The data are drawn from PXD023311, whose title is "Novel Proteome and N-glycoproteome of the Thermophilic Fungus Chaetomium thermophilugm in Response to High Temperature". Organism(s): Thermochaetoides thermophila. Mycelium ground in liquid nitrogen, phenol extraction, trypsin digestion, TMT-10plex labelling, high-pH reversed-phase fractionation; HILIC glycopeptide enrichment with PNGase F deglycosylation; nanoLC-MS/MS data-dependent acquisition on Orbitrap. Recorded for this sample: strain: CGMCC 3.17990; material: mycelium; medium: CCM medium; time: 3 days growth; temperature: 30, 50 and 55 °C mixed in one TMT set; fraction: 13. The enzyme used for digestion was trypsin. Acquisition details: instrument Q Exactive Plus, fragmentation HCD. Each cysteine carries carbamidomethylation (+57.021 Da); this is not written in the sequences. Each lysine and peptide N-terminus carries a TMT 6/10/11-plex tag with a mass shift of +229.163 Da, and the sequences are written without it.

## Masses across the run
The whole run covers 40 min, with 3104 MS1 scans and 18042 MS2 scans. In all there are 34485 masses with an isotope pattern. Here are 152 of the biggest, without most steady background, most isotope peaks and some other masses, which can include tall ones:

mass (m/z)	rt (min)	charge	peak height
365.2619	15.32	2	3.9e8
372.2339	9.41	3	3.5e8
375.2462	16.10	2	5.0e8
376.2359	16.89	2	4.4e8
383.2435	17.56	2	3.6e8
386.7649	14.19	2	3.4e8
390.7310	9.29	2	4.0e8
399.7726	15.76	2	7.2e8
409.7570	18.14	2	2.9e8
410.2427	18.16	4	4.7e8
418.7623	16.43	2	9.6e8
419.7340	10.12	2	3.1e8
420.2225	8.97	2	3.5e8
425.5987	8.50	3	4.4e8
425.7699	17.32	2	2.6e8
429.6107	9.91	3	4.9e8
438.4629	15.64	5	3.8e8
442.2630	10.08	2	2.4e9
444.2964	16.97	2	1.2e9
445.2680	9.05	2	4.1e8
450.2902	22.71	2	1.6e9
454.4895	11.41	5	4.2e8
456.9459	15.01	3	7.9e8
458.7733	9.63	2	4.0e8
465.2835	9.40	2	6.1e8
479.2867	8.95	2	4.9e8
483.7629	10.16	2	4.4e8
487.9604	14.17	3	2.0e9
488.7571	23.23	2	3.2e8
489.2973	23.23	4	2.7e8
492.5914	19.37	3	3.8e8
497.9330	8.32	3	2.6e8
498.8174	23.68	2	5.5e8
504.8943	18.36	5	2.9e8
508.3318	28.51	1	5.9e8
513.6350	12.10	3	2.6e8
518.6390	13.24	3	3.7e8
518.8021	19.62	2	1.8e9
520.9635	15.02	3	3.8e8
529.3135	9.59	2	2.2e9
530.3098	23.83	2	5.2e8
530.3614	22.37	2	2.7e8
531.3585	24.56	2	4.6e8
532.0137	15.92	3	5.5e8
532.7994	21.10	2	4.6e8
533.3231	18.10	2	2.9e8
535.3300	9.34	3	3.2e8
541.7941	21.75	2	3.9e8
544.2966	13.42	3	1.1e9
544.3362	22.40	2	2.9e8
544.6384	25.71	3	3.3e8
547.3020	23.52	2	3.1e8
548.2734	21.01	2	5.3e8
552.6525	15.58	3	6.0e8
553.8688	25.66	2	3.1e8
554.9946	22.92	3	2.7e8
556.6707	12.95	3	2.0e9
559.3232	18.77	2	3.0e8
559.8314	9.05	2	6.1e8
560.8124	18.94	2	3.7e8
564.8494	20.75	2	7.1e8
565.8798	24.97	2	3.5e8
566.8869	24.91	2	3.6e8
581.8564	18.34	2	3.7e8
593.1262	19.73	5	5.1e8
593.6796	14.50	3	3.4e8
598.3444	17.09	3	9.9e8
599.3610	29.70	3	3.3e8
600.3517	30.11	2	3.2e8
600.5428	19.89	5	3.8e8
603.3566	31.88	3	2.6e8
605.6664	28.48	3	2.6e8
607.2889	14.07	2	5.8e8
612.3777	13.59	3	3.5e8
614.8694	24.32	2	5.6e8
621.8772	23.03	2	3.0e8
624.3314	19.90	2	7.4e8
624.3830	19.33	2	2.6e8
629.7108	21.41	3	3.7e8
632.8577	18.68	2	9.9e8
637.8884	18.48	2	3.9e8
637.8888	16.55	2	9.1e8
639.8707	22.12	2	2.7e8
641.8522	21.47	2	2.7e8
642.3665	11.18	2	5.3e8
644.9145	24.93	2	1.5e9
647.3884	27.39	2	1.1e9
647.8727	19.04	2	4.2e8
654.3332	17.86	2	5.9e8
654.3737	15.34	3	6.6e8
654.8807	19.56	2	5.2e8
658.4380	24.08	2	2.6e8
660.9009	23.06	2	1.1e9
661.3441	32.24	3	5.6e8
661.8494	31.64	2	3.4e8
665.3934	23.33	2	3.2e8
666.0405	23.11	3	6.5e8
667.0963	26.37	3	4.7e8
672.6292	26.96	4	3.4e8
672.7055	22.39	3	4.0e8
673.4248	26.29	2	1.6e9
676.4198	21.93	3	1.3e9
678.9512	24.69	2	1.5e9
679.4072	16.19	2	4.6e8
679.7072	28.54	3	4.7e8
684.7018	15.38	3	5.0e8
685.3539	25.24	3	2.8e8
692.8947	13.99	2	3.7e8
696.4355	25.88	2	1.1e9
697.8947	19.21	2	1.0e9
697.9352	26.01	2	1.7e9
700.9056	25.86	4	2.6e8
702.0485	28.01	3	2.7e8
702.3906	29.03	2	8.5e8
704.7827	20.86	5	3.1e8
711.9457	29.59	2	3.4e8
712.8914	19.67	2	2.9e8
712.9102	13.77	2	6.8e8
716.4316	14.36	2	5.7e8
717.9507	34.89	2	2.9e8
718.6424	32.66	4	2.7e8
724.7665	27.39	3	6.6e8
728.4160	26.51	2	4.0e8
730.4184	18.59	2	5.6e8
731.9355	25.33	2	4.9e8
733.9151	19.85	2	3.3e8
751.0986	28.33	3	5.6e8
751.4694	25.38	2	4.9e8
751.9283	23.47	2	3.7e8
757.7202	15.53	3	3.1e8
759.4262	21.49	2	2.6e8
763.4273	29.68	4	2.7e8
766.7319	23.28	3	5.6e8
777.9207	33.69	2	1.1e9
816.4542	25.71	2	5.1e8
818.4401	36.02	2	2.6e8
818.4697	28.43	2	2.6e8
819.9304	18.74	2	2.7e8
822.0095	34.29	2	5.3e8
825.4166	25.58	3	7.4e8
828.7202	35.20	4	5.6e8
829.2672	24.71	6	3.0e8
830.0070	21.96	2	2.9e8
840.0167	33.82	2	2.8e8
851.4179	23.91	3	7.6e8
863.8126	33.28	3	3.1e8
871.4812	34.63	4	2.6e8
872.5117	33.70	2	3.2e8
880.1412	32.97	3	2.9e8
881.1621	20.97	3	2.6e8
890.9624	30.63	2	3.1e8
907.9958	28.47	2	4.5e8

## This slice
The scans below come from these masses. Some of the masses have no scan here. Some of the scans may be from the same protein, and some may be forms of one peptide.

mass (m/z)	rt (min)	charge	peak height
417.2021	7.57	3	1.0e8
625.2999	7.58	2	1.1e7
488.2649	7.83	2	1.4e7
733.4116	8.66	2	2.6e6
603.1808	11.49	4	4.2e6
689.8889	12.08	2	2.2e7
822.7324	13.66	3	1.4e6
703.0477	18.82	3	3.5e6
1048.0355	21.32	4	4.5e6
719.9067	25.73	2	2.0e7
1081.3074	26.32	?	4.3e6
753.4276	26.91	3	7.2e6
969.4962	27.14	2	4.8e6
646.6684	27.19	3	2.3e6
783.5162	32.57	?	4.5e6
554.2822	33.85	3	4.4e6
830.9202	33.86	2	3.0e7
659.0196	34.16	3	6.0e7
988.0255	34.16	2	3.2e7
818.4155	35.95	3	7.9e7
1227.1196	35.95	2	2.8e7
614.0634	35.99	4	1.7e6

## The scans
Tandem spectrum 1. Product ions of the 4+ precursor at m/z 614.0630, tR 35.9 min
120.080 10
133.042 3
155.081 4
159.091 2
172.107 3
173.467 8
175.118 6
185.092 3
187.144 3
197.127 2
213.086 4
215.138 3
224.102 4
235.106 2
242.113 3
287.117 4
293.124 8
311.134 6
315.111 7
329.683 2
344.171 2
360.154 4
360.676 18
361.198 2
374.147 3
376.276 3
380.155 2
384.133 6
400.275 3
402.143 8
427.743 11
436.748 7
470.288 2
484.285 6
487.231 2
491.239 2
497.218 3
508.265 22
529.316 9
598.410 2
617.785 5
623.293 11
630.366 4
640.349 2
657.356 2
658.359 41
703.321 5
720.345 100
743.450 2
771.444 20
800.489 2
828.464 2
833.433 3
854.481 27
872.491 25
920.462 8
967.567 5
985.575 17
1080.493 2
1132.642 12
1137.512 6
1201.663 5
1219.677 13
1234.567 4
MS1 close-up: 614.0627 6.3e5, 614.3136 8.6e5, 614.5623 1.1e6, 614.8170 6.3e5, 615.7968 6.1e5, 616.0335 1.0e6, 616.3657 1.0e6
Explained peaks: 175.118 -> y1 +R | 361.198 -> y2 +W | 508.265 -> y3 +F | 623.293 -> y4 +D | 720.345 -> y5 +P | 360.676 -> y5^2 | 833.433 -> y6 +I | 920.462 -> y7 +S | 1080.493 -> y8 +C | 1137.512 -> y9 +G | 1234.567 -> y10 +P | 617.785 -> y10^2 | 400.275 -> b2 +GL | 529.316 -> b3 +E | 658.359 -> b4 +E | 771.444 -> b5 +L | 872.491 -> b6 +T | 985.575 -> b7 +L | 1132.642 -> b8 +F | 1219.677 -> b9 +S | 344.171 -> y2-NH3 | 491.239 -> y3-NH3 | 703.321 -> y5-NH3 | 640.349 -> b4-H2O | 854.481 -> b6-H2O | 967.567 -> b7-H2O | 1201.663 -> b9-H2O | 630.366 -> a4 | 743.450 -> a5 | 155.081 -> int(PG) | 185.092 -> int(SP) | 187.144 -> int(LT-CO) | 197.127 -> int(LT-H2O) | 213.086 -> int(PD) | 215.138 -> int(LT) | 224.102 -> int(SPG-H2O) | 235.106 -> int(FS) | 242.113 -> int(SPG) | 315.111 -> int(PGC) | 360.154 -> int(PDF) | 402.143 -> int(SPGC) | 120.080 -> immonium F | 133.042 -> immonium C(cam) | 159.091 -> immonium W
Sequences that fit: {"GLEELTLFSPGCSIPDFWR": 0.99}
From: Putative FAD binding protein (CTHT_0046740, G0S9Q6, Chaetomium thermophilum)

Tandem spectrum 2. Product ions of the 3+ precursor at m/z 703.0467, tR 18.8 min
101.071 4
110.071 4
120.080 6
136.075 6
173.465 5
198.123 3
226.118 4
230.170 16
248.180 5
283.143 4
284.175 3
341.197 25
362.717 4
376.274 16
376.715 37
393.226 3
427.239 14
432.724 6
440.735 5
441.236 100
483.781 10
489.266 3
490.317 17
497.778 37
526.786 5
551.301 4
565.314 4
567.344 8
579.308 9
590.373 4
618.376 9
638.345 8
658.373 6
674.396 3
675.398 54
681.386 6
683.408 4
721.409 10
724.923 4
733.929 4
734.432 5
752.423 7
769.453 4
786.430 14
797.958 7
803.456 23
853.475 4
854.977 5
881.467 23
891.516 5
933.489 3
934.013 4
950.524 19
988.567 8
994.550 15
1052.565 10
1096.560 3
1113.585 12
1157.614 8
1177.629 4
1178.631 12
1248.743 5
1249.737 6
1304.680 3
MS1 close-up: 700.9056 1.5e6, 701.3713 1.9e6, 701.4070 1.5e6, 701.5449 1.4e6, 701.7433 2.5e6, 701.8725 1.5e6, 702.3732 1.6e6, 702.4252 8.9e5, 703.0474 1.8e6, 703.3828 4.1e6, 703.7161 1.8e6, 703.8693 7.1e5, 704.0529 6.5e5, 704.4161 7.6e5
Explained peaks: 376.274 -> y1 +K | 490.317 -> y2 +N | 618.376 -> y3 +Q | 675.398 -> y4 +G | 803.456 -> y5 +Q | 950.524 -> y6 +F | 1113.585 -> y7 +Y | 567.344 -> b3 +LSH | 284.175 -> b3^2 | 681.386 -> b4 +N | 341.197 -> b4^2 | 752.423 -> b5 +A | 376.715 -> b5^2 | 881.467 -> b6 +E | 441.236 -> b6^2 | 994.550 -> b7 +I | 497.778 -> b7^2 | 1157.614 -> b8 +Y | 579.308 -> b8^2 | 1304.680 -> b9 +F | 658.373 -> y4-NH3 | 786.430 -> y5-NH3 | 933.489 -> y6-NH3 | 1096.560 -> y7-NH3 | 432.724 -> b6-NH3^2 | 489.266 -> b7-NH3^2 | 853.475 -> a6 | 101.071 -> immonium Q | 110.071 -> immonium H | 120.080 -> immonium F | 136.075 -> immonium Y | 230.170 -> whole tag
Sequences that fit: {"LSHNAEIYFQGQNK": 0.99}
From: Putative FAD binding protein (CTHT_0046740, G0S9Q6, Chaetomium thermophilum)

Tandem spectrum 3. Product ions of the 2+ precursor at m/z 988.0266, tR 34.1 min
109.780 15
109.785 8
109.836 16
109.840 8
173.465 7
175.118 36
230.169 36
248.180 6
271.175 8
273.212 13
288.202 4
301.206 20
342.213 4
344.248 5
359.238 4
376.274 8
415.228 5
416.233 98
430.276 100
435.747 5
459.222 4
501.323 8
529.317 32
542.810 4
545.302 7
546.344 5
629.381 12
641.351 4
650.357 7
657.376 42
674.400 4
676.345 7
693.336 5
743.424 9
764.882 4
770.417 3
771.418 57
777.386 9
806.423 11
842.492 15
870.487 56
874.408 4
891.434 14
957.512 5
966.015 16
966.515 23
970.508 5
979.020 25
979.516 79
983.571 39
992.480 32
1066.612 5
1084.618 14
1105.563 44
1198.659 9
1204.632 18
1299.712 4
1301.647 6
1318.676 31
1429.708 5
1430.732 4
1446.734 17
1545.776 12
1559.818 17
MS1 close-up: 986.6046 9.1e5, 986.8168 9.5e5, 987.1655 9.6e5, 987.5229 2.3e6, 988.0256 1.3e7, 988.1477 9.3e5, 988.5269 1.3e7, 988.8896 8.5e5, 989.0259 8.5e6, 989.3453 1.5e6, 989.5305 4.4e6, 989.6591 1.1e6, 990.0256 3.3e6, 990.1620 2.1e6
Explained peaks: 175.118 -> y1 +R | 288.202 -> y2 +L | 359.238 -> y3 +A | 430.276 -> y4 +A | 545.302 -> y5 +D | 676.345 -> y6 +M | 777.386 -> y7 +T | 891.434 -> y8 +N | 992.480 -> y9 +T | 1105.563 -> y10 +L | 1204.632 -> y11 +V | 1318.676 -> y12 +N | 1446.734 -> y13 +Q | 1559.818 -> y14 +L | 301.206 -> b1 +A | 416.233 -> b2 +D | 529.317 -> b3 +L | 657.376 -> b4 +Q | 771.418 -> b5 +N | 870.487 -> b6 +V | 983.571 -> b7 +L | 1084.618 -> b8 +T | 1198.659 -> b9 +N | 1299.712 -> b10 +T | 1545.776 -> b12 +MD | 271.175 -> y2-NH3 | 342.213 -> y3-NH3 | 874.408 -> y8-NH3 | 1301.647 -> y12-NH3 | 1429.708 -> y13-NH3 | 1066.612 -> b8-H2O | 273.212 -> a1 | 501.323 -> a3 | 629.381 -> a4 | 743.424 -> a5 | 842.492 -> a6 | 979.020 -> p-H2O^2 | 979.516 -> p-NH3^2 | 230.169 -> whole tag
Sequences that fit: {"ADLQNVLTNTMDAALR": 0.99}
From: FAD-binding PCMH-type domain-containing protein (CTHT_0000580, G0RYU2, Chaetomium thermophilum)

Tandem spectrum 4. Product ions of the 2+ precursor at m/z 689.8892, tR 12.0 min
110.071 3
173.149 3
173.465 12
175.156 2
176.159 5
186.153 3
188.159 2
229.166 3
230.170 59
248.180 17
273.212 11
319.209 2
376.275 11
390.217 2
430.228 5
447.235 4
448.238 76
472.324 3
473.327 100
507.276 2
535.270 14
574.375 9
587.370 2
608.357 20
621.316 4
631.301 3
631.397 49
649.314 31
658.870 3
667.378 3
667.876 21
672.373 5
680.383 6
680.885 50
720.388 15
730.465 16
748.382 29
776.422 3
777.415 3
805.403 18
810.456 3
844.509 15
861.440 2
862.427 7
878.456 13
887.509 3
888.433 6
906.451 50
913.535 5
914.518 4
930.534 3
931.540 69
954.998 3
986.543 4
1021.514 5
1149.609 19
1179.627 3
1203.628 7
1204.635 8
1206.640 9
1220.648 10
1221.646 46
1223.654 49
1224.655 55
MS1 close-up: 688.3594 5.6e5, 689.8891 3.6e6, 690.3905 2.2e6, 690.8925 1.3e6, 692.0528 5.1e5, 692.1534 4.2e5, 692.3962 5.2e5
Explained peaks: 376.275 -> y1 +K | 473.327 -> y2 +P | 574.375 -> y3 +T | 631.397 -> y4 +G | 730.465 -> y5 +V | 844.509 -> y6 +N | 931.540 -> y7 +S | 448.238 -> b1 +W(diox) | 535.270 -> b2 +S | 649.314 -> b3 +N | 748.382 -> b4 +V | 805.403 -> b5 +G | 906.451 -> b6 +T | 913.535 -> y7-H2O | 914.518 -> y7-NH3 | 631.301 -> b3-H2O | 888.433 -> b6-H2O | 507.276 -> a2 | 621.316 -> a3 | 720.388 -> a4 | 878.456 -> a6 | 680.885 -> p-H2O^2 | 230.170 -> whole tag
Sequences that fit: {"W(diox)SNVGTPK": 0.90}
From: Putative FAD binding protein (CTHT_0046740, G0S9Q6, Chaetomium thermophilum)

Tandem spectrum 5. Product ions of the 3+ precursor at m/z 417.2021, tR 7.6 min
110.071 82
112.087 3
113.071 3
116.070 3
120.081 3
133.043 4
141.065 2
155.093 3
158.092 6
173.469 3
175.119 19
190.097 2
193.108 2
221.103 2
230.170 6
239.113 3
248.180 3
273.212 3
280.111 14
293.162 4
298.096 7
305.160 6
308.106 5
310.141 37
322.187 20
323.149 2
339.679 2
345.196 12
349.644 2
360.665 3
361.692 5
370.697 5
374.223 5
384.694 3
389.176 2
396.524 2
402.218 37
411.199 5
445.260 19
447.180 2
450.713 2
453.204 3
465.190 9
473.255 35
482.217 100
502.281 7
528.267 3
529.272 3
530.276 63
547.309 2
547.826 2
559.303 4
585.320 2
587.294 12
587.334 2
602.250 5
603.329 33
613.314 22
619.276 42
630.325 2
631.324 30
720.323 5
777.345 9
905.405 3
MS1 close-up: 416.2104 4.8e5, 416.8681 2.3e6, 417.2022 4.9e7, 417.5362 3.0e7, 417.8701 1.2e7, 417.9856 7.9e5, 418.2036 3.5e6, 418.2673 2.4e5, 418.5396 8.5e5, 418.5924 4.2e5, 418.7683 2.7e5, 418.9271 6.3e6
Explained peaks: 175.119 -> y1 +R | 322.187 -> y2 +F | 482.217 -> y3 +C | 619.276 -> y4 +H | 310.141 -> y4^2 | 720.323 -> y5 +T | 360.665 -> y5^2 | 777.345 -> y6 +G | 389.176 -> y6^2 | 905.405 -> y8 +GA | 453.204 -> y8^2 | 345.196 -> b1 +D | 402.218 -> b2 +G | 473.255 -> b3 +A | 530.276 -> b4 +G | 631.324 -> b5 +T | 384.694 -> b6^2 +H | 158.092 -> y1-NH3 | 305.160 -> y2-NH3 | 465.190 -> y3-NH3 | 602.250 -> y4-NH3 | 613.314 -> b5-H2O | 374.223 -> a2 | 445.260 -> a3 | 502.281 -> a4 | 603.329 -> a5 | 411.199 -> p-H2O^3 | 221.103 -> int(TH-H2O) | 239.113 -> int(TH) | 280.111 -> int(CF-CO) | 298.096 -> int(HC) | 308.106 -> int(CF) | 110.071 -> immonium H | 112.087 -> immonium R-NH3 | 120.081 -> immonium F | 133.043 -> immonium C(cam) | 230.170 -> whole tag
Sequences that fit: {"DGAGTHCFR": 0.99}
From: Secreted protein (CTHT_0049140, G0SB73, Chaetomium thermophilum)

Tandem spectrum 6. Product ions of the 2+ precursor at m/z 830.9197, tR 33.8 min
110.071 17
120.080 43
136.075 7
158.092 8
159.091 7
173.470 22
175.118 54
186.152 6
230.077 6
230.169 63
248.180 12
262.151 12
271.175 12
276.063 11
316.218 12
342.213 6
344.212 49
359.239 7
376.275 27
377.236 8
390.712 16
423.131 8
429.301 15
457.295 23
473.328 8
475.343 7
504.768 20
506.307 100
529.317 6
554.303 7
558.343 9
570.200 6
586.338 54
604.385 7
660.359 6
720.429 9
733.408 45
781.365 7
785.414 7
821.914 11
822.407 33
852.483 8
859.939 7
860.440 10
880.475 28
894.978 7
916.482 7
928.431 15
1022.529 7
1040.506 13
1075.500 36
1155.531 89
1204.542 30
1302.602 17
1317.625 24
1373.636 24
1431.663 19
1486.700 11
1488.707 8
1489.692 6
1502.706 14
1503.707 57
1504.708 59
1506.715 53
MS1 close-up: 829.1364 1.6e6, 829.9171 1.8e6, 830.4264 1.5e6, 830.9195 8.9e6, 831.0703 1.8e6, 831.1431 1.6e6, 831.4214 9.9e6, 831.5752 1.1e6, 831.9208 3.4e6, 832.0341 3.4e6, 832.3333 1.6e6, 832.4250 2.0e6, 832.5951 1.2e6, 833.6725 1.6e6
Explained peaks: 175.118 -> y1 +R | 359.239 -> y3 +AL | 506.307 -> y4 +F | 781.365 -> y6 +CD | 928.431 -> y7 +F | 1075.500 -> y8 +F | 1204.542 -> y9 +E | 1317.625 -> y10 +L | 344.212 -> b1 +N | 457.295 -> b2 +L | 586.338 -> b3 +E | 733.408 -> b4 +F | 880.475 -> b5 +F | 1040.506 -> b6 +C | 1155.531 -> b7 +D | 1302.602 -> b8 +F | 1373.636 -> b9 +A | 158.092 -> y1-NH3 | 271.175 -> y2-NH3 | 342.213 -> y3-NH3 | 316.218 -> a1 | 429.301 -> a2 | 558.343 -> a3 | 852.483 -> a5 | 821.914 -> p-H2O^2 | 822.407 -> p-NH3^2 | 276.063 -> int(CD) | 423.131 -> int(FCD) | 570.200 -> int(FFCD) | 120.080 -> immonium F | 230.169 -> whole tag
Sequences that fit: {"NLEFFCDFALR": 0.99}
From: Small ribosomal subunit protein uS10m (CTHT_0022500, G0S4E2, Chaetomium thermophilum)

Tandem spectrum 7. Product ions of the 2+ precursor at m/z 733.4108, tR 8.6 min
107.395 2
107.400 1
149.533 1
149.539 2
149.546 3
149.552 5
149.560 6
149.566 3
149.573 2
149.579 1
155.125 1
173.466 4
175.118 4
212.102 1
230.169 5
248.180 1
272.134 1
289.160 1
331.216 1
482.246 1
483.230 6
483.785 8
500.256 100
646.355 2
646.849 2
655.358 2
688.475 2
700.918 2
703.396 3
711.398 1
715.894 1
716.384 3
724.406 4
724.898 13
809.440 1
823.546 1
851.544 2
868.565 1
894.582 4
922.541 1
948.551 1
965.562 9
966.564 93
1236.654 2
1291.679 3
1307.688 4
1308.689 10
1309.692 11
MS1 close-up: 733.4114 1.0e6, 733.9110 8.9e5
Explained peaks: 175.118 -> y1 +R | 289.160 -> y2 +N | 500.256 -> y4 +PN | 331.216 -> b1 +T | 688.475 -> b2 +K | 851.544 -> b3 +Y | 966.564 -> b4 +D | 483.785 -> b4^2 | 646.355 -> b7^2 +PNN | 272.134 -> y2-NH3 | 482.246 -> y4-H2O | 483.230 -> y4-NH3 | 948.551 -> b4-H2O | 823.546 -> a3 | 724.406 -> p-H2O^2 | 724.898 -> p-NH3^2 | 212.102 -> int(PN) | 230.169 -> whole tag
Sequences that fit: {"TKYDPNNR": 0.99}
From: Putative FAD binding protein (CTHT_0046740, G0S9Q6, Chaetomium thermophilum)

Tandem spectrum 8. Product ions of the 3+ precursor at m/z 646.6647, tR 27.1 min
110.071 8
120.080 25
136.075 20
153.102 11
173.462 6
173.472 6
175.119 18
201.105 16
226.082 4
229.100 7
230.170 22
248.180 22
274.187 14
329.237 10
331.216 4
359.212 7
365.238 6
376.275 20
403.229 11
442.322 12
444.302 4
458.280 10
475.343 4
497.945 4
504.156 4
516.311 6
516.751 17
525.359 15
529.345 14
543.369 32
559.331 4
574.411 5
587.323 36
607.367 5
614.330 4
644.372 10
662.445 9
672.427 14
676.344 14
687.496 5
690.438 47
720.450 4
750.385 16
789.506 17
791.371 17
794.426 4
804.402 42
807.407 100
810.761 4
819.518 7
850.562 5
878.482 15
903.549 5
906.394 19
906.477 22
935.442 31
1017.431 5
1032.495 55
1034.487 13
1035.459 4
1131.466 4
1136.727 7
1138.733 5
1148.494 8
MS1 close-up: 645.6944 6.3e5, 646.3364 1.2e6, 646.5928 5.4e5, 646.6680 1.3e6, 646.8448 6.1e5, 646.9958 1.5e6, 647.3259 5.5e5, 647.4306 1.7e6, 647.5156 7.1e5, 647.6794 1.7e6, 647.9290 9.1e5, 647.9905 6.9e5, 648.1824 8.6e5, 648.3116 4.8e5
Explained peaks: 175.119 -> y1 +R | 529.345 -> y4 +LQL | 644.372 -> y5 +D | 804.402 -> y6 +C | 935.442 -> y7 +M | 1032.495 -> y8 +P | 516.751 -> y8^2 | 359.212 -> b1 +E | 458.280 -> b2 +V | 587.323 -> b3 +E | 750.385 -> b4 +Y | 807.407 -> b5 +G | 906.477 -> b6 +V | 331.216 -> a1 | 559.331 -> a3 | 878.482 -> a6 | 201.105 -> int(PM-CO) | 229.100 -> int(PM) | 504.156 -> int(PMCD) | 136.075 -> immonium Y | 230.170 -> whole tag
Sequences that fit: {"EVEYGVPMCDLQLR": 0.90}
From: Small ribosomal subunit protein uS10m (CTHT_0022500, G0S4E2, Chaetomium thermophilum)
Likely interfering peptide: TLYLVVK (2+), giving 376.275 -> y1 | 444.302 -> b2 | 475.343 -> y2 | 574.411 -> y3 | 607.367 -> b3 | 687.496 -> y4 | 720.450 -> b4 | 819.518 -> b5 | 850.562 -> y5

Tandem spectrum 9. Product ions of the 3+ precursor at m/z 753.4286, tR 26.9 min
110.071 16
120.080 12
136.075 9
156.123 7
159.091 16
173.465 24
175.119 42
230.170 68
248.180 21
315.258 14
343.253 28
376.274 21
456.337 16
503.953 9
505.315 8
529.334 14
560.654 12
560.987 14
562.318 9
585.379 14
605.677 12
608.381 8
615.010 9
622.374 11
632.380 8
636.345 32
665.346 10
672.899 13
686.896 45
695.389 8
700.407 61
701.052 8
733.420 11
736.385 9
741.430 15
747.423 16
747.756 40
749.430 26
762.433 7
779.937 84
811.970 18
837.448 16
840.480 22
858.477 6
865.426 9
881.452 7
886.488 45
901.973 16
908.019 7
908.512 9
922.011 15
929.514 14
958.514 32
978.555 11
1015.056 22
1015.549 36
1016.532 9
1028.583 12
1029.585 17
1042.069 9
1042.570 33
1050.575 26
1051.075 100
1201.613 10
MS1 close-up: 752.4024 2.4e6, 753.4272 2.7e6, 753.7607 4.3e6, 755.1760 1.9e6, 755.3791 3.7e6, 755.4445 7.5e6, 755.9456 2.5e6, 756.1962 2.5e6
Explained peaks: 175.119 -> y1 +R | 636.345 -> y5 | 749.430 -> y6 +L | 886.488 -> y7 +H | 1201.613 -> y9 +WE | 779.937 -> y10^2 +K | 837.448 -> y11^2 +D | 901.973 -> y12^2 +E | 958.514 -> y13^2 +L | 343.253 -> b1 +L | 456.337 -> b2 +L | 585.379 -> b3 +E | 700.407 -> b4 +D | 529.334 -> b5^2 +K | 622.374 -> b6^2 +W | 686.896 -> b7^2 +E | 811.970 -> b9^2 +HL | 840.480 -> b10^2 +G | 922.011 -> b11^2 +Y | 978.555 -> b12^2 +L | 315.258 -> a1 | 747.423 -> p-H2O^3 | 747.756 -> p-NH3^3 | 110.071 -> immonium H | 136.075 -> immonium Y | 159.091 -> immonium W | 230.170 -> whole tag
Sequences that fit: {"LLEDKWEHLGYLQR": 0.99}
From: Small ribosomal subunit protein uS10m (CTHT_0022500, G0S4E2, Chaetomium thermophilum)

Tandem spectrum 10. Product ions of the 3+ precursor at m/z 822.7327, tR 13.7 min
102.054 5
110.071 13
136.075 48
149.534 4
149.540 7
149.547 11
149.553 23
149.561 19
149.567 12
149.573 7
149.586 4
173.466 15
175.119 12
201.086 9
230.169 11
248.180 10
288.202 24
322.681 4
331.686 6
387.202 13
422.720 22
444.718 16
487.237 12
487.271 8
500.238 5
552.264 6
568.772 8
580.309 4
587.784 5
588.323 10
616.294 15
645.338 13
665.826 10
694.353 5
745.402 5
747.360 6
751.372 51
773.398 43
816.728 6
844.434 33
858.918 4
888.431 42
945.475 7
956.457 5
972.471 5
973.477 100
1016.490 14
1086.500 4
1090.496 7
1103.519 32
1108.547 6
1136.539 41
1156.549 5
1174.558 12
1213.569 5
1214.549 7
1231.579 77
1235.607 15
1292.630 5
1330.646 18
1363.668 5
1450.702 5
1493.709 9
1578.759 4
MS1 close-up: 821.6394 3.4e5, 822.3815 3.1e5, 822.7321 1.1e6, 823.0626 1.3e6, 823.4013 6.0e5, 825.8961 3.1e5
Explained peaks: 175.119 -> y1 +R | 288.202 -> y2 +I | 580.309 -> y4 +YE | 694.353 -> y5 +N | 751.372 -> y6 +G | 888.431 -> y7 +H | 444.718 -> y7^2 | 1016.490 -> y8 +Q | 1103.519 -> y9 +S | 552.264 -> y9^2 | 1174.558 -> y10 +A | 587.784 -> y10^2 | 1231.579 -> y11 +G | 616.294 -> y11^2 | 1330.646 -> y12 +V | 665.826 -> y12^2 | 1493.709 -> y13 +Y | 747.360 -> y13^2 | 487.271 -> b2 +QE | 588.323 -> b3 +T | 645.338 -> b4 +G | 773.398 -> b5 +Q | 844.434 -> b6 +A | 973.477 -> b7 +E | 1136.539 -> b8 +Y | 1235.607 -> b9 +V | 1292.630 -> b10 +G | 1363.668 -> b11 +A | 1450.702 -> b12 +S | 1578.759 -> b13 +Q | 500.238 -> y8-NH3^2 | 1086.500 -> y9-NH3 | 1156.549 -> y10-H2O | 1213.569 -> y11-H2O | 1214.549 -> y11-NH3 | 956.457 -> b7-NH3 | 745.402 -> a5 | 1108.547 -> a8 | 816.728 -> p-H2O^3 | 201.086 -> int(AE) | 102.054 -> immonium E | 110.071 -> immonium H | 136.075 -> immonium Y | 230.169 -> whole tag
Sequences that fit: {"QETGQAEYVGASQHGNYEIR": 0.99}
From: Secreted protein (CTHT_0049140, G0SB73, Chaetomium thermophilum)

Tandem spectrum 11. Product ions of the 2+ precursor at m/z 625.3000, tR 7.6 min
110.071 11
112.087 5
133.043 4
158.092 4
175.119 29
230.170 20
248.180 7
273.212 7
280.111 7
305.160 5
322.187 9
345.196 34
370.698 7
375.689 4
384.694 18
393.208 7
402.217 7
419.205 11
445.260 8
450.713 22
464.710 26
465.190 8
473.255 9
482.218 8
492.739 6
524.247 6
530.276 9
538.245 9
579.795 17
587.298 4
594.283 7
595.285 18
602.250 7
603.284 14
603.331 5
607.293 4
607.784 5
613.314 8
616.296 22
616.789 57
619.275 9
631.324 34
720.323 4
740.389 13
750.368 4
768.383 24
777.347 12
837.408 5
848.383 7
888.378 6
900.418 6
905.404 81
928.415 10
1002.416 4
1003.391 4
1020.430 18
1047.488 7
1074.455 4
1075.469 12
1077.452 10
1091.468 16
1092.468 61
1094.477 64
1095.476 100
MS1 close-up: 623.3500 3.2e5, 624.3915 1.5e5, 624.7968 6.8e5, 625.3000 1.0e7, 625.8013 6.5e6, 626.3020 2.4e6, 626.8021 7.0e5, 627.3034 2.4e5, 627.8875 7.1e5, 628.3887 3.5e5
The same neutral mass as scan 5, at another charge and at about the same time. Shared peaks include that scan's b6^2, y1, y2, y3, y4, y5, y6 and y8.
Explained peaks: 175.119 -> y1 +R | 322.187 -> y2 +F | 482.218 -> y3 +C | 619.275 -> y4 +H | 720.323 -> y5 +T | 777.347 -> y6 +G | 848.383 -> y7 +A | 905.404 -> y8 +G | 345.196 -> b1 +D | 402.217 -> b2 +G | 473.255 -> b3 +A | 530.276 -> b4 +G | 631.324 -> b5 +T | 768.383 -> b6 +H | 384.694 -> b6^2 | 928.415 -> b7 +C | 464.710 -> b7^2 | 538.245 -> b8^2 +F | 158.092 -> y1-NH3 | 305.160 -> y2-NH3 | 465.190 -> y3-NH3 | 602.250 -> y4-NH3 | 888.378 -> y8-NH3 | 613.314 -> b5-H2O | 750.368 -> b6-H2O | 375.689 -> b6-H2O^2 | 445.260 -> a3 | 603.331 -> a5 | 740.389 -> a6 | 900.418 -> a7 | 616.296 -> p-H2O^2 | 616.789 -> p-NH3^2 | 110.071 -> immonium H | 112.087 -> immonium R-NH3 | 133.043 -> immonium C(cam) | 230.170 -> whole tag
Sequences that fit: {"DGAGTHCFR": 0.99}
From: Secreted protein (CTHT_0049140, G0SB73, Chaetomium thermophilum)

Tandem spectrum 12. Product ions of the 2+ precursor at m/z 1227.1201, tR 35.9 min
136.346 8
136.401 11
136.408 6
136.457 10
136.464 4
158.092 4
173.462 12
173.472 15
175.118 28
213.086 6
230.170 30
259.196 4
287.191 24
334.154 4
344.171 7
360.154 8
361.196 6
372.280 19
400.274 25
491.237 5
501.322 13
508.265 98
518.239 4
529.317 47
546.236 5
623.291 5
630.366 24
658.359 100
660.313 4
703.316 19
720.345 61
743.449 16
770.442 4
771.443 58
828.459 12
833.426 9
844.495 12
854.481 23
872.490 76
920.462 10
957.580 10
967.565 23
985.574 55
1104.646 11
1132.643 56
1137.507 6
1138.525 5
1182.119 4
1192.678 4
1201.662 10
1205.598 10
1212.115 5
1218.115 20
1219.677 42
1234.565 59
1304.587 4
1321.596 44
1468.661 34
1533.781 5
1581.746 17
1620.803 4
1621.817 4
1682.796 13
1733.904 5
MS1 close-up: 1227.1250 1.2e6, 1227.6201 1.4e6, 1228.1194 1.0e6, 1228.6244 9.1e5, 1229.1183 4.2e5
The same neutral mass as scan 1, at another charge and at about the same time. The peaks in common include scan 1's y2, y3, y4, y5, y6, y7, y9 and y10.
Explained peaks: 175.118 -> y1 +R | 361.196 -> y2 +W | 508.265 -> y3 +F | 623.291 -> y4 +D | 720.345 -> y5 +P | 833.426 -> y6 +I | 920.462 -> y7 +S | 1137.507 -> y9 +GC | 1234.565 -> y10 +P | 1321.596 -> y11 +S | 1468.661 -> y12 +F | 1581.746 -> y13 +L | 1682.796 -> y14 +T | 287.191 -> b1 +G | 400.274 -> b2 +L | 529.317 -> b3 +E | 658.359 -> b4 +E | 771.443 -> b5 +L | 872.490 -> b6 +T | 985.574 -> b7 +L | 1132.643 -> b8 +F | 1219.677 -> b9 +S | 1533.781 -> b12 +PGC | 1620.803 -> b13 +S | 1733.904 -> b14 +I | 158.092 -> y1-NH3 | 344.171 -> y2-NH3 | 491.237 -> y3-NH3 | 703.316 -> y5-NH3 | 854.481 -> b6-H2O | 967.565 -> b7-H2O | 1201.662 -> b9-H2O | 259.196 -> a1 | 372.280 -> a2 | 501.322 -> a3 | 630.366 -> a4 | 743.449 -> a5 | 844.495 -> a6 | 957.580 -> a7 | 1104.646 -> a8 | 1218.115 -> p-H2O^2 | 213.086 -> int(PD) | 334.154 -> int(FW) | 360.154 -> int(PDF) | 546.236 -> int(PDFW) | 230.170 -> whole tag | 1621.817 -> b13+i
Sequences that fit: {"GLEELTLFSPGCSIPDFWR": 0.99}
From: Putative FAD binding protein (CTHT_0046740, G0S9Q6, Chaetomium thermophilum)

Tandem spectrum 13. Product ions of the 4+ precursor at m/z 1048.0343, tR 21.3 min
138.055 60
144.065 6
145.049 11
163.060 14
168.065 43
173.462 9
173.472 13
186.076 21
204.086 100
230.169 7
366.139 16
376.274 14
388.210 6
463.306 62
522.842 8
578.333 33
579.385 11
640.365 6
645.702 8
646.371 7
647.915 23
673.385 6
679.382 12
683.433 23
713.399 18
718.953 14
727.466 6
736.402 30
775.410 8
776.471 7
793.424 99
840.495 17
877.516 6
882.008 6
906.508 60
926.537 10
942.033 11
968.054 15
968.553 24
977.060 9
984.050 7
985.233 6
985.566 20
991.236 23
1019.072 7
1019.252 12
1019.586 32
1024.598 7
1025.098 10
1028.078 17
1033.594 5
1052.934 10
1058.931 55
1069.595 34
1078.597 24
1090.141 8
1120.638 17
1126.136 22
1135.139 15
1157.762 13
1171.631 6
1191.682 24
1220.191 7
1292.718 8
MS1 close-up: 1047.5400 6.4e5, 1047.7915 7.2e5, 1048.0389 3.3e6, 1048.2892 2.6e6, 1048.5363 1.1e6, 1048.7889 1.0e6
Explained peaks: -
Sequences that fit: unknown

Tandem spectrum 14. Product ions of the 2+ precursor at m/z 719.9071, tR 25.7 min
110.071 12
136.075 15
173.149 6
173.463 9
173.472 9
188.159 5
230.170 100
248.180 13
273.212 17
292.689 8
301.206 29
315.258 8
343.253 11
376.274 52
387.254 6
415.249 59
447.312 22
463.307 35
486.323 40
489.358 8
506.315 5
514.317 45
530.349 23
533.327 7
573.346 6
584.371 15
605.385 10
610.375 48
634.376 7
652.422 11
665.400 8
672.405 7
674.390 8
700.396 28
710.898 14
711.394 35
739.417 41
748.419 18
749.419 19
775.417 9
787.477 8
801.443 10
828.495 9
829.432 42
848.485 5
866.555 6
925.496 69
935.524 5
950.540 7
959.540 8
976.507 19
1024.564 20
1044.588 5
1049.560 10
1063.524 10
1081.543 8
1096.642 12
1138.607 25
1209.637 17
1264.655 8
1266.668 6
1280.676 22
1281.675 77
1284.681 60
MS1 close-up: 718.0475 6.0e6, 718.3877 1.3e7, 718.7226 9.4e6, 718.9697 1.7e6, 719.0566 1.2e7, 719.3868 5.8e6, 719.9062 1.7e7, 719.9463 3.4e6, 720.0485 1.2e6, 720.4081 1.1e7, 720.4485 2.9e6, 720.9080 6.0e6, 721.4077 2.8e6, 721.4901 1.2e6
Explained peaks: 376.274 -> y1 +K | 463.307 -> y2 +S | 610.375 -> y3 +F | 739.417 -> y4 +E | 925.496 -> y5 +W | 1024.564 -> y6 +V | 1138.607 -> y7 +N | 301.206 -> b1 +A | 415.249 -> b2 +N | 514.317 -> b3 +V | 700.396 -> b4 +W | 829.432 -> b5 +E | 976.507 -> b6 +F | 273.212 -> a1 | 387.254 -> a2 | 486.323 -> a3 | 672.405 -> a4 | 801.443 -> a5 | 710.898 -> p-H2O^2 | 711.394 -> p-NH3^2 | 230.170 -> whole tag
Sequences that fit: {"ANVWEFSK": 0.99}
From: Small ribosomal subunit protein uS10m (CTHT_0022500, G0S4E2, Chaetomium thermophilum)
Likely interfering peptide: GFVTNVSNYNPFHAK (3+), giving 447.312 -> y2 | 533.327 -> b3 | 584.371 -> y3 | 634.376 -> b4 | 748.419 -> b5 | 828.495 -> y5

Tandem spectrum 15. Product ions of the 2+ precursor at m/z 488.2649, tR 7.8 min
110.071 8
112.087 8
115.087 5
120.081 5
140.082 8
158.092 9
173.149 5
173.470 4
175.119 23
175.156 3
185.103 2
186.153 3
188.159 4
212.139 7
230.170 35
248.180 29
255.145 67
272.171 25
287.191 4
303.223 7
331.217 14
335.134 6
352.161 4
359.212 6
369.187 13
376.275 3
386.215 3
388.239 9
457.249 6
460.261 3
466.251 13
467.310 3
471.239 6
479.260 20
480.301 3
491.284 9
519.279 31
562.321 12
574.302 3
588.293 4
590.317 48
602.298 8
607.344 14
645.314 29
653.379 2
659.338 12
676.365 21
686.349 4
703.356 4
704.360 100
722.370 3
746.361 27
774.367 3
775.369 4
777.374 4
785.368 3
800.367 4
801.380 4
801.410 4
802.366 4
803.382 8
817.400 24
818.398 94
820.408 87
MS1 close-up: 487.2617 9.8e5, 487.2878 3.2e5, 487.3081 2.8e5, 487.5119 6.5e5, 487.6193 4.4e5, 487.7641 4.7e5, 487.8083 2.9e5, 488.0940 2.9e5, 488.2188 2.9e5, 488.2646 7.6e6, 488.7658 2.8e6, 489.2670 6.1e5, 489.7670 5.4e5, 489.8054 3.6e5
Explained peaks: 175.119 -> y1 +R | 272.171 -> y2 +P | 386.215 -> y3 +N | 457.249 -> y4 +A | 588.293 -> y5 +M | 645.314 -> y6 +G | 331.217 -> b1 +T | 388.239 -> b2 +G | 519.279 -> b3 +M | 590.317 -> b4 +A | 704.360 -> b5 +N | 801.410 -> b6 +P | 158.092 -> y1-NH3 | 255.145 -> y2-NH3 | 369.187 -> y3-NH3 | 686.349 -> b5-H2O | 303.223 -> a1 | 491.284 -> a3 | 562.321 -> a4 | 676.365 -> a5 | 479.260 -> p-H2O^2 | 112.087 -> immonium R-NH3 | 230.170 -> whole tag
Sequences that fit: {"TGMANPR": 0.99}
From: Putative FAD binding protein (CTHT_0046740, G0S9Q6, Chaetomium thermophilum)

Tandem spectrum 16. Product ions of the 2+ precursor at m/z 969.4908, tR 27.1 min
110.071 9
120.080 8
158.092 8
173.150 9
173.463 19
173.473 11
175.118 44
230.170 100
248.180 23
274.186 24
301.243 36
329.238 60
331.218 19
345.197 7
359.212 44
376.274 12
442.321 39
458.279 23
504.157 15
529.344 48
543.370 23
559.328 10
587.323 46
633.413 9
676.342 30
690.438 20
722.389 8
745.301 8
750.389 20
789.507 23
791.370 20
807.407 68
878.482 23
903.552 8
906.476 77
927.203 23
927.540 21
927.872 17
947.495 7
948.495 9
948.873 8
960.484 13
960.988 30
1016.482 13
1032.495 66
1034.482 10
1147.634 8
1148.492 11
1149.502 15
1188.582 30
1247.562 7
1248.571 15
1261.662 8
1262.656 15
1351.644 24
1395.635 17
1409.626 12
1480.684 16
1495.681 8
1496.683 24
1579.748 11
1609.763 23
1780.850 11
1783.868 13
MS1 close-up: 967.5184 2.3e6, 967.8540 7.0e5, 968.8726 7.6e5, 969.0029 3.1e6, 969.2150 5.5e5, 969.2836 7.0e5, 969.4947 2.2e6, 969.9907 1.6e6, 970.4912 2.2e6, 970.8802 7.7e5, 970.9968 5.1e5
The same neutral mass as scan 8, in a different charge state and at about the same time. Shared peaks include scan 8's b2, b3, b4, b5, b6, y1, y4 and y8.
Explained peaks: 175.118 -> y1 +R | 529.344 -> y4 +LQL | 1032.495 -> y8 | 1188.582 -> y10 +GV | 1351.644 -> y11 +Y | 1480.684 -> y12 +E | 1579.748 -> y13 +V | 359.212 -> b1 +E | 458.279 -> b2 +V | 587.323 -> b3 +E | 750.389 -> b4 +Y | 807.407 -> b5 +G | 906.476 -> b6 +V | 1409.626 -> b10 | 158.092 -> y1-NH3 | 331.218 -> a1 | 559.328 -> a3 | 722.389 -> a4 | 878.482 -> a6 | 960.484 -> p-H2O^2 | 504.157 -> int(PMCD) | 745.301 -> int(PMCDLQ) | 230.170 -> whole tag | 960.988 -> p-H2O^2+i
Sequences that fit: {"EVEYGVPMCDLQLR": 0.90}
From: Small ribosomal subunit protein uS10m (CTHT_0022500, G0S4E2, Chaetomium thermophilum)
Likely interfering peptide: VITFVNQDDCIEVR (2+), giving 274.186 -> y2 | 442.321 -> b2 | 543.370 -> b3 | 676.342 -> y5 | 690.438 -> b4 | 789.507 -> b5 | 791.370 -> y6 | 903.552 -> b6 | 1148.492 -> y9 | 1247.562 -> y10 | 1261.662 -> b9 | 1495.681 -> y12

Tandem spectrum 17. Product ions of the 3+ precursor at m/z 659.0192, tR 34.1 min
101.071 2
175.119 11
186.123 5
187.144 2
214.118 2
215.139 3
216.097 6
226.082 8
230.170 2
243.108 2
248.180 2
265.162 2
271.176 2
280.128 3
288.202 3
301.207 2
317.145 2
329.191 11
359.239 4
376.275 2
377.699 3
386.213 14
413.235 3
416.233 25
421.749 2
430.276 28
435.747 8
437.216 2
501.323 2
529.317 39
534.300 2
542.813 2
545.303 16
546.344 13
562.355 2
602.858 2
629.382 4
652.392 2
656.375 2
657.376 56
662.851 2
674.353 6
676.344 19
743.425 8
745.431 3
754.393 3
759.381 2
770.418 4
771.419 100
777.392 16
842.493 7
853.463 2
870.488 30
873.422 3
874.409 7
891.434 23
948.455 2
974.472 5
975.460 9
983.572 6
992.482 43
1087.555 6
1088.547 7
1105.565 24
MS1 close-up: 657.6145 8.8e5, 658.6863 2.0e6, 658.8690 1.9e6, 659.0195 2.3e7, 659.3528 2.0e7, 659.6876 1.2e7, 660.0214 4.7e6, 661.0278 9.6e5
Same neutral mass as scan 3, in a different charge state and at about the same time. The peaks in common include scan 3's y3, y4, y5, y6, y7, y8, y9 and y10.
Explained peaks: 175.119 -> y1 +R | 288.202 -> y2 +L | 359.239 -> y3 +A | 430.276 -> y4 +A | 545.303 -> y5 +D | 676.344 -> y6 +M | 777.392 -> y7 +T | 891.434 -> y8 +N | 992.482 -> y9 +T | 1105.565 -> y10 +L | 301.207 -> b1 +A | 416.233 -> b2 +D | 529.317 -> b3 +L | 657.376 -> b4 +Q | 771.419 -> b5 +N | 870.488 -> b6 +V | 983.572 -> b7 +L | 271.176 -> y2-NH3 | 759.381 -> y7-H2O | 873.422 -> y8-H2O | 874.409 -> y8-NH3 | 437.216 -> y8-H2O^2 | 974.472 -> y9-H2O | 975.460 -> y9-NH3 | 1087.555 -> y10-H2O | 1088.547 -> y10-NH3 | 754.393 -> b5-NH3 | 853.463 -> b6-NH3 | 501.323 -> a3 | 629.382 -> a4 | 743.425 -> a5 | 842.493 -> a6 | 186.123 -> int(NV-CO) | 187.144 -> int(LT-CO) | 214.118 -> int(NV) | 215.139 -> int(LT) | 216.097 -> int(TN) | 243.108 -> int(QN) | 317.145 -> int(TNT) | 101.071 -> immonium Q | 230.170 -> whole tag
Sequences that fit: {"ADLQNVLTNTMDAALR": 0.99}
From: FAD-binding PCMH-type domain-containing protein (CTHT_0000580, G0RYU2, Chaetomium thermophilum)

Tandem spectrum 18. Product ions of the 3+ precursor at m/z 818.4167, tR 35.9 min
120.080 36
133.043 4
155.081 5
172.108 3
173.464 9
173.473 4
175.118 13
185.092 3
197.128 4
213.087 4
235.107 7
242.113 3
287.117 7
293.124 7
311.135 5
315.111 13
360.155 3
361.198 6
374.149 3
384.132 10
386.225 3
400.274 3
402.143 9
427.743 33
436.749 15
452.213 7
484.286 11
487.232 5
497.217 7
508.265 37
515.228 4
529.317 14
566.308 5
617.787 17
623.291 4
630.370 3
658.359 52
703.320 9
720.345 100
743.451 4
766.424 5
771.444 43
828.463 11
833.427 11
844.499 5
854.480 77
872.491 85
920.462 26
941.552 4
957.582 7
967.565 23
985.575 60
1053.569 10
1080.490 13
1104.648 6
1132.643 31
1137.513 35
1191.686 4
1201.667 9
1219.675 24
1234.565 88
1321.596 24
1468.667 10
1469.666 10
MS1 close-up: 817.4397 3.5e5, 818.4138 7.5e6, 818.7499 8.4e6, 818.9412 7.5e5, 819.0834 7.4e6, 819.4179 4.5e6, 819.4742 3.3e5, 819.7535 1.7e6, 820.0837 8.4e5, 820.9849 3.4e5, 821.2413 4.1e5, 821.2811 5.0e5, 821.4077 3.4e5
The same neutral mass as scan 12, in a different charge state and at about the same time. Shared peaks include scan 12's y4, y5, y6, y7, y9, y10, y11 and y12.
Explained peaks: 175.118 -> y1 +R | 361.198 -> y2 +W | 508.265 -> y3 +F | 623.291 -> y4 +D | 720.345 -> y5 +P | 833.427 -> y6 +I | 920.462 -> y7 +S | 1080.490 -> y8 +C | 1137.513 -> y9 +G | 1234.565 -> y10 +P | 617.787 -> y10^2 | 1321.596 -> y11 +S | 1468.667 -> y12 +F | 400.274 -> b2 +GL | 529.317 -> b3 +E | 658.359 -> b4 +E | 771.444 -> b5 +L | 872.491 -> b6 +T | 985.575 -> b7 +L | 1132.643 -> b8 +F | 1219.675 -> b9 +S | 703.320 -> y5-NH3 | 854.480 -> b6-H2O | 967.565 -> b7-H2O | 1201.667 -> b9-H2O | 743.451 -> a5 | 844.499 -> a6 | 957.582 -> a7 | 1104.648 -> a8 | 1191.686 -> a9 | 155.081 -> int(PG) | 185.092 -> int(SP) | 213.087 -> int(PD) | 235.107 -> int(FS) | 242.113 -> int(SPG) | 315.111 -> int(PGC) | 360.155 -> int(PDF) | 402.143 -> int(SPGC) | 515.228 -> int(PGCSI) | 120.080 -> immonium F | 133.043 -> immonium C(cam) | 1469.666 -> y12+i
Sequences that fit: {"GLEELTLFSPGCSIPDFWR": 0.99}
From: Putative FAD binding protein (CTHT_0046740, G0S9Q6, Chaetomium thermophilum)

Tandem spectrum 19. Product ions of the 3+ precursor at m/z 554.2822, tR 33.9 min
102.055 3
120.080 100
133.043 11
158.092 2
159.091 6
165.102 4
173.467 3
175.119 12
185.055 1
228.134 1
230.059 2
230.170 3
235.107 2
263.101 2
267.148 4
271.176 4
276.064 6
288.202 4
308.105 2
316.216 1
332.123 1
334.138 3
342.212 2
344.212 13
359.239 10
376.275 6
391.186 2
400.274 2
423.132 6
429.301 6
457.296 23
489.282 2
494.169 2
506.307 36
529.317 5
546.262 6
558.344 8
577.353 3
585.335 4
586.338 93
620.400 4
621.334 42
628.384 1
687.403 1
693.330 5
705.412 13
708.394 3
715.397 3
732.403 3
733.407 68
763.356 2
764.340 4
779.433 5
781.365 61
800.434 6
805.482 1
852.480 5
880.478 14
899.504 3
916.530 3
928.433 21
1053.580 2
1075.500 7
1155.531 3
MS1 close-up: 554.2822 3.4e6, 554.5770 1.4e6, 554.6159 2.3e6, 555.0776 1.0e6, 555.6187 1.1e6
Same neutral mass as scan 6, at another charge and at about the same time. The peaks in common include that scan's b5, b7, y1, y3, y4, y6, y7 and y8.
Explained peaks: 175.119 -> y1 +R | 288.202 -> y2 +L | 359.239 -> y3 +A | 506.307 -> y4 +F | 621.334 -> y5 +D | 781.365 -> y6 +C | 391.186 -> y6^2 | 928.433 -> y7 +F | 1075.500 -> y8 +F | 344.212 -> b1 +N | 457.296 -> b2 +L | 586.338 -> b3 +E | 733.407 -> b4 +F | 880.478 -> b5 +F | 1155.531 -> b7 +CD | 158.092 -> y1-NH3 | 271.176 -> y2-NH3 | 342.212 -> y3-NH3 | 489.282 -> y4-NH3 | 763.356 -> y6-H2O | 764.340 -> y6-NH3 | 715.397 -> b4-H2O | 316.216 -> a1 | 429.301 -> a2 | 558.344 -> a3 | 705.412 -> a4 | 852.480 -> a5 | 235.107 -> int(DF-CO) | 263.101 -> int(DF) | 276.064 -> int(CD) | 308.105 -> int(FC) | 334.138 -> int(DFA) | 423.132 -> int(FCD) | 494.169 -> int(CDFA) | 102.055 -> immonium E | 120.080 -> immonium F | 133.043 -> immonium C(cam) | 230.170 -> whole tag
Sequences that fit: {"NLEFFCDFALR": 0.99}
From: Small ribosomal subunit protein uS10m (CTHT_0022500, G0S4E2, Chaetomium thermophilum)

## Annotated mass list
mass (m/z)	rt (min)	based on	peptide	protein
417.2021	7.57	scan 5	DGAGTHCFR	Secreted protein (G0SB73)
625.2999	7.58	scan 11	DGAGTHCFR	Secreted protein (G0SB73)
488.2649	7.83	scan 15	TGMANPR	Putative FAD binding protein (G0S9Q6)
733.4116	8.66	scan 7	TKYDPNNR	Putative FAD binding protein (G0S9Q6)
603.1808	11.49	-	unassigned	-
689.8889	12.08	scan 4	W(diox)SNVGTPK	Putative FAD binding protein (G0S9Q6)
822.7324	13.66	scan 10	QETGQAEYVGASQHGNYEIR	Secreted protein (G0SB73)
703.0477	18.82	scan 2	LSHNAEIYFQGQNK	Putative FAD binding protein (G0S9Q6)
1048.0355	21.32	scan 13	unassigned	-
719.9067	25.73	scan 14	ANVWEFSK	Small ribosomal subunit protein uS10m (G0S4E2)
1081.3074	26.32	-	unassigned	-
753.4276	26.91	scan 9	LLEDKWEHLGYLQR	Small ribosomal subunit protein uS10m (G0S4E2)
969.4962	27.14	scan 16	EVEYGVPMCDLQLR	Small ribosomal subunit protein uS10m (G0S4E2)
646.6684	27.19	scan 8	EVEYGVPMCDLQLR	Small ribosomal subunit protein uS10m (G0S4E2)
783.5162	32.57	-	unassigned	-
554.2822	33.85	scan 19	NLEFFCDFALR	Small ribosomal subunit protein uS10m (G0S4E2)
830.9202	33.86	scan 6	NLEFFCDFALR	Small ribosomal subunit protein uS10m (G0S4E2)
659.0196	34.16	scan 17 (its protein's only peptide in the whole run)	ADLQNVLTNTMDAALR	FAD-binding PCMH-type domain-containing protein (G0RYU2) (rests on one peptide)
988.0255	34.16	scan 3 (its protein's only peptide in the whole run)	ADLQNVLTNTMDAALR	FAD-binding PCMH-type domain-containing protein (G0RYU2) (rests on one peptide)
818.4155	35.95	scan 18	GLEELTLFSPGCSIPDFWR	Putative FAD binding protein (G0S9Q6)
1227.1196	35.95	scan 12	GLEELTLFSPGCSIPDFWR	Putative FAD binding protein (G0S9Q6)
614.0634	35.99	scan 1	GLEELTLFSPGCSIPDFWR	Putative FAD binding protein (G0S9Q6)

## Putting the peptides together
- Scans 1, 2, 4, 7, 12, 15 and 18: 5 peptides of Putative FAD binding protein (CTHT_0046740, G0S9Q6, Chaetomium thermophilum). These scans cover residues 35-53, 58-71, 79-86, 360-366 and 499-506 of its 514 residues.
- Scans 5, 10 and 11: 2 peptides of Secreted protein (CTHT_0049140, G0SB73, Chaetomium thermophilum). These scans cover residues 146-165 and 184-192 of its 273 residues.
- Scans 6, 8, 9, 14, 16 and 19: 4 peptides of Small ribosomal subunit protein uS10m (CTHT_0022500, G0S4E2, Chaetomium thermophilum). These scans cover residues 158-171, 177-187, 263-270 and 287-300 of its 711 residues.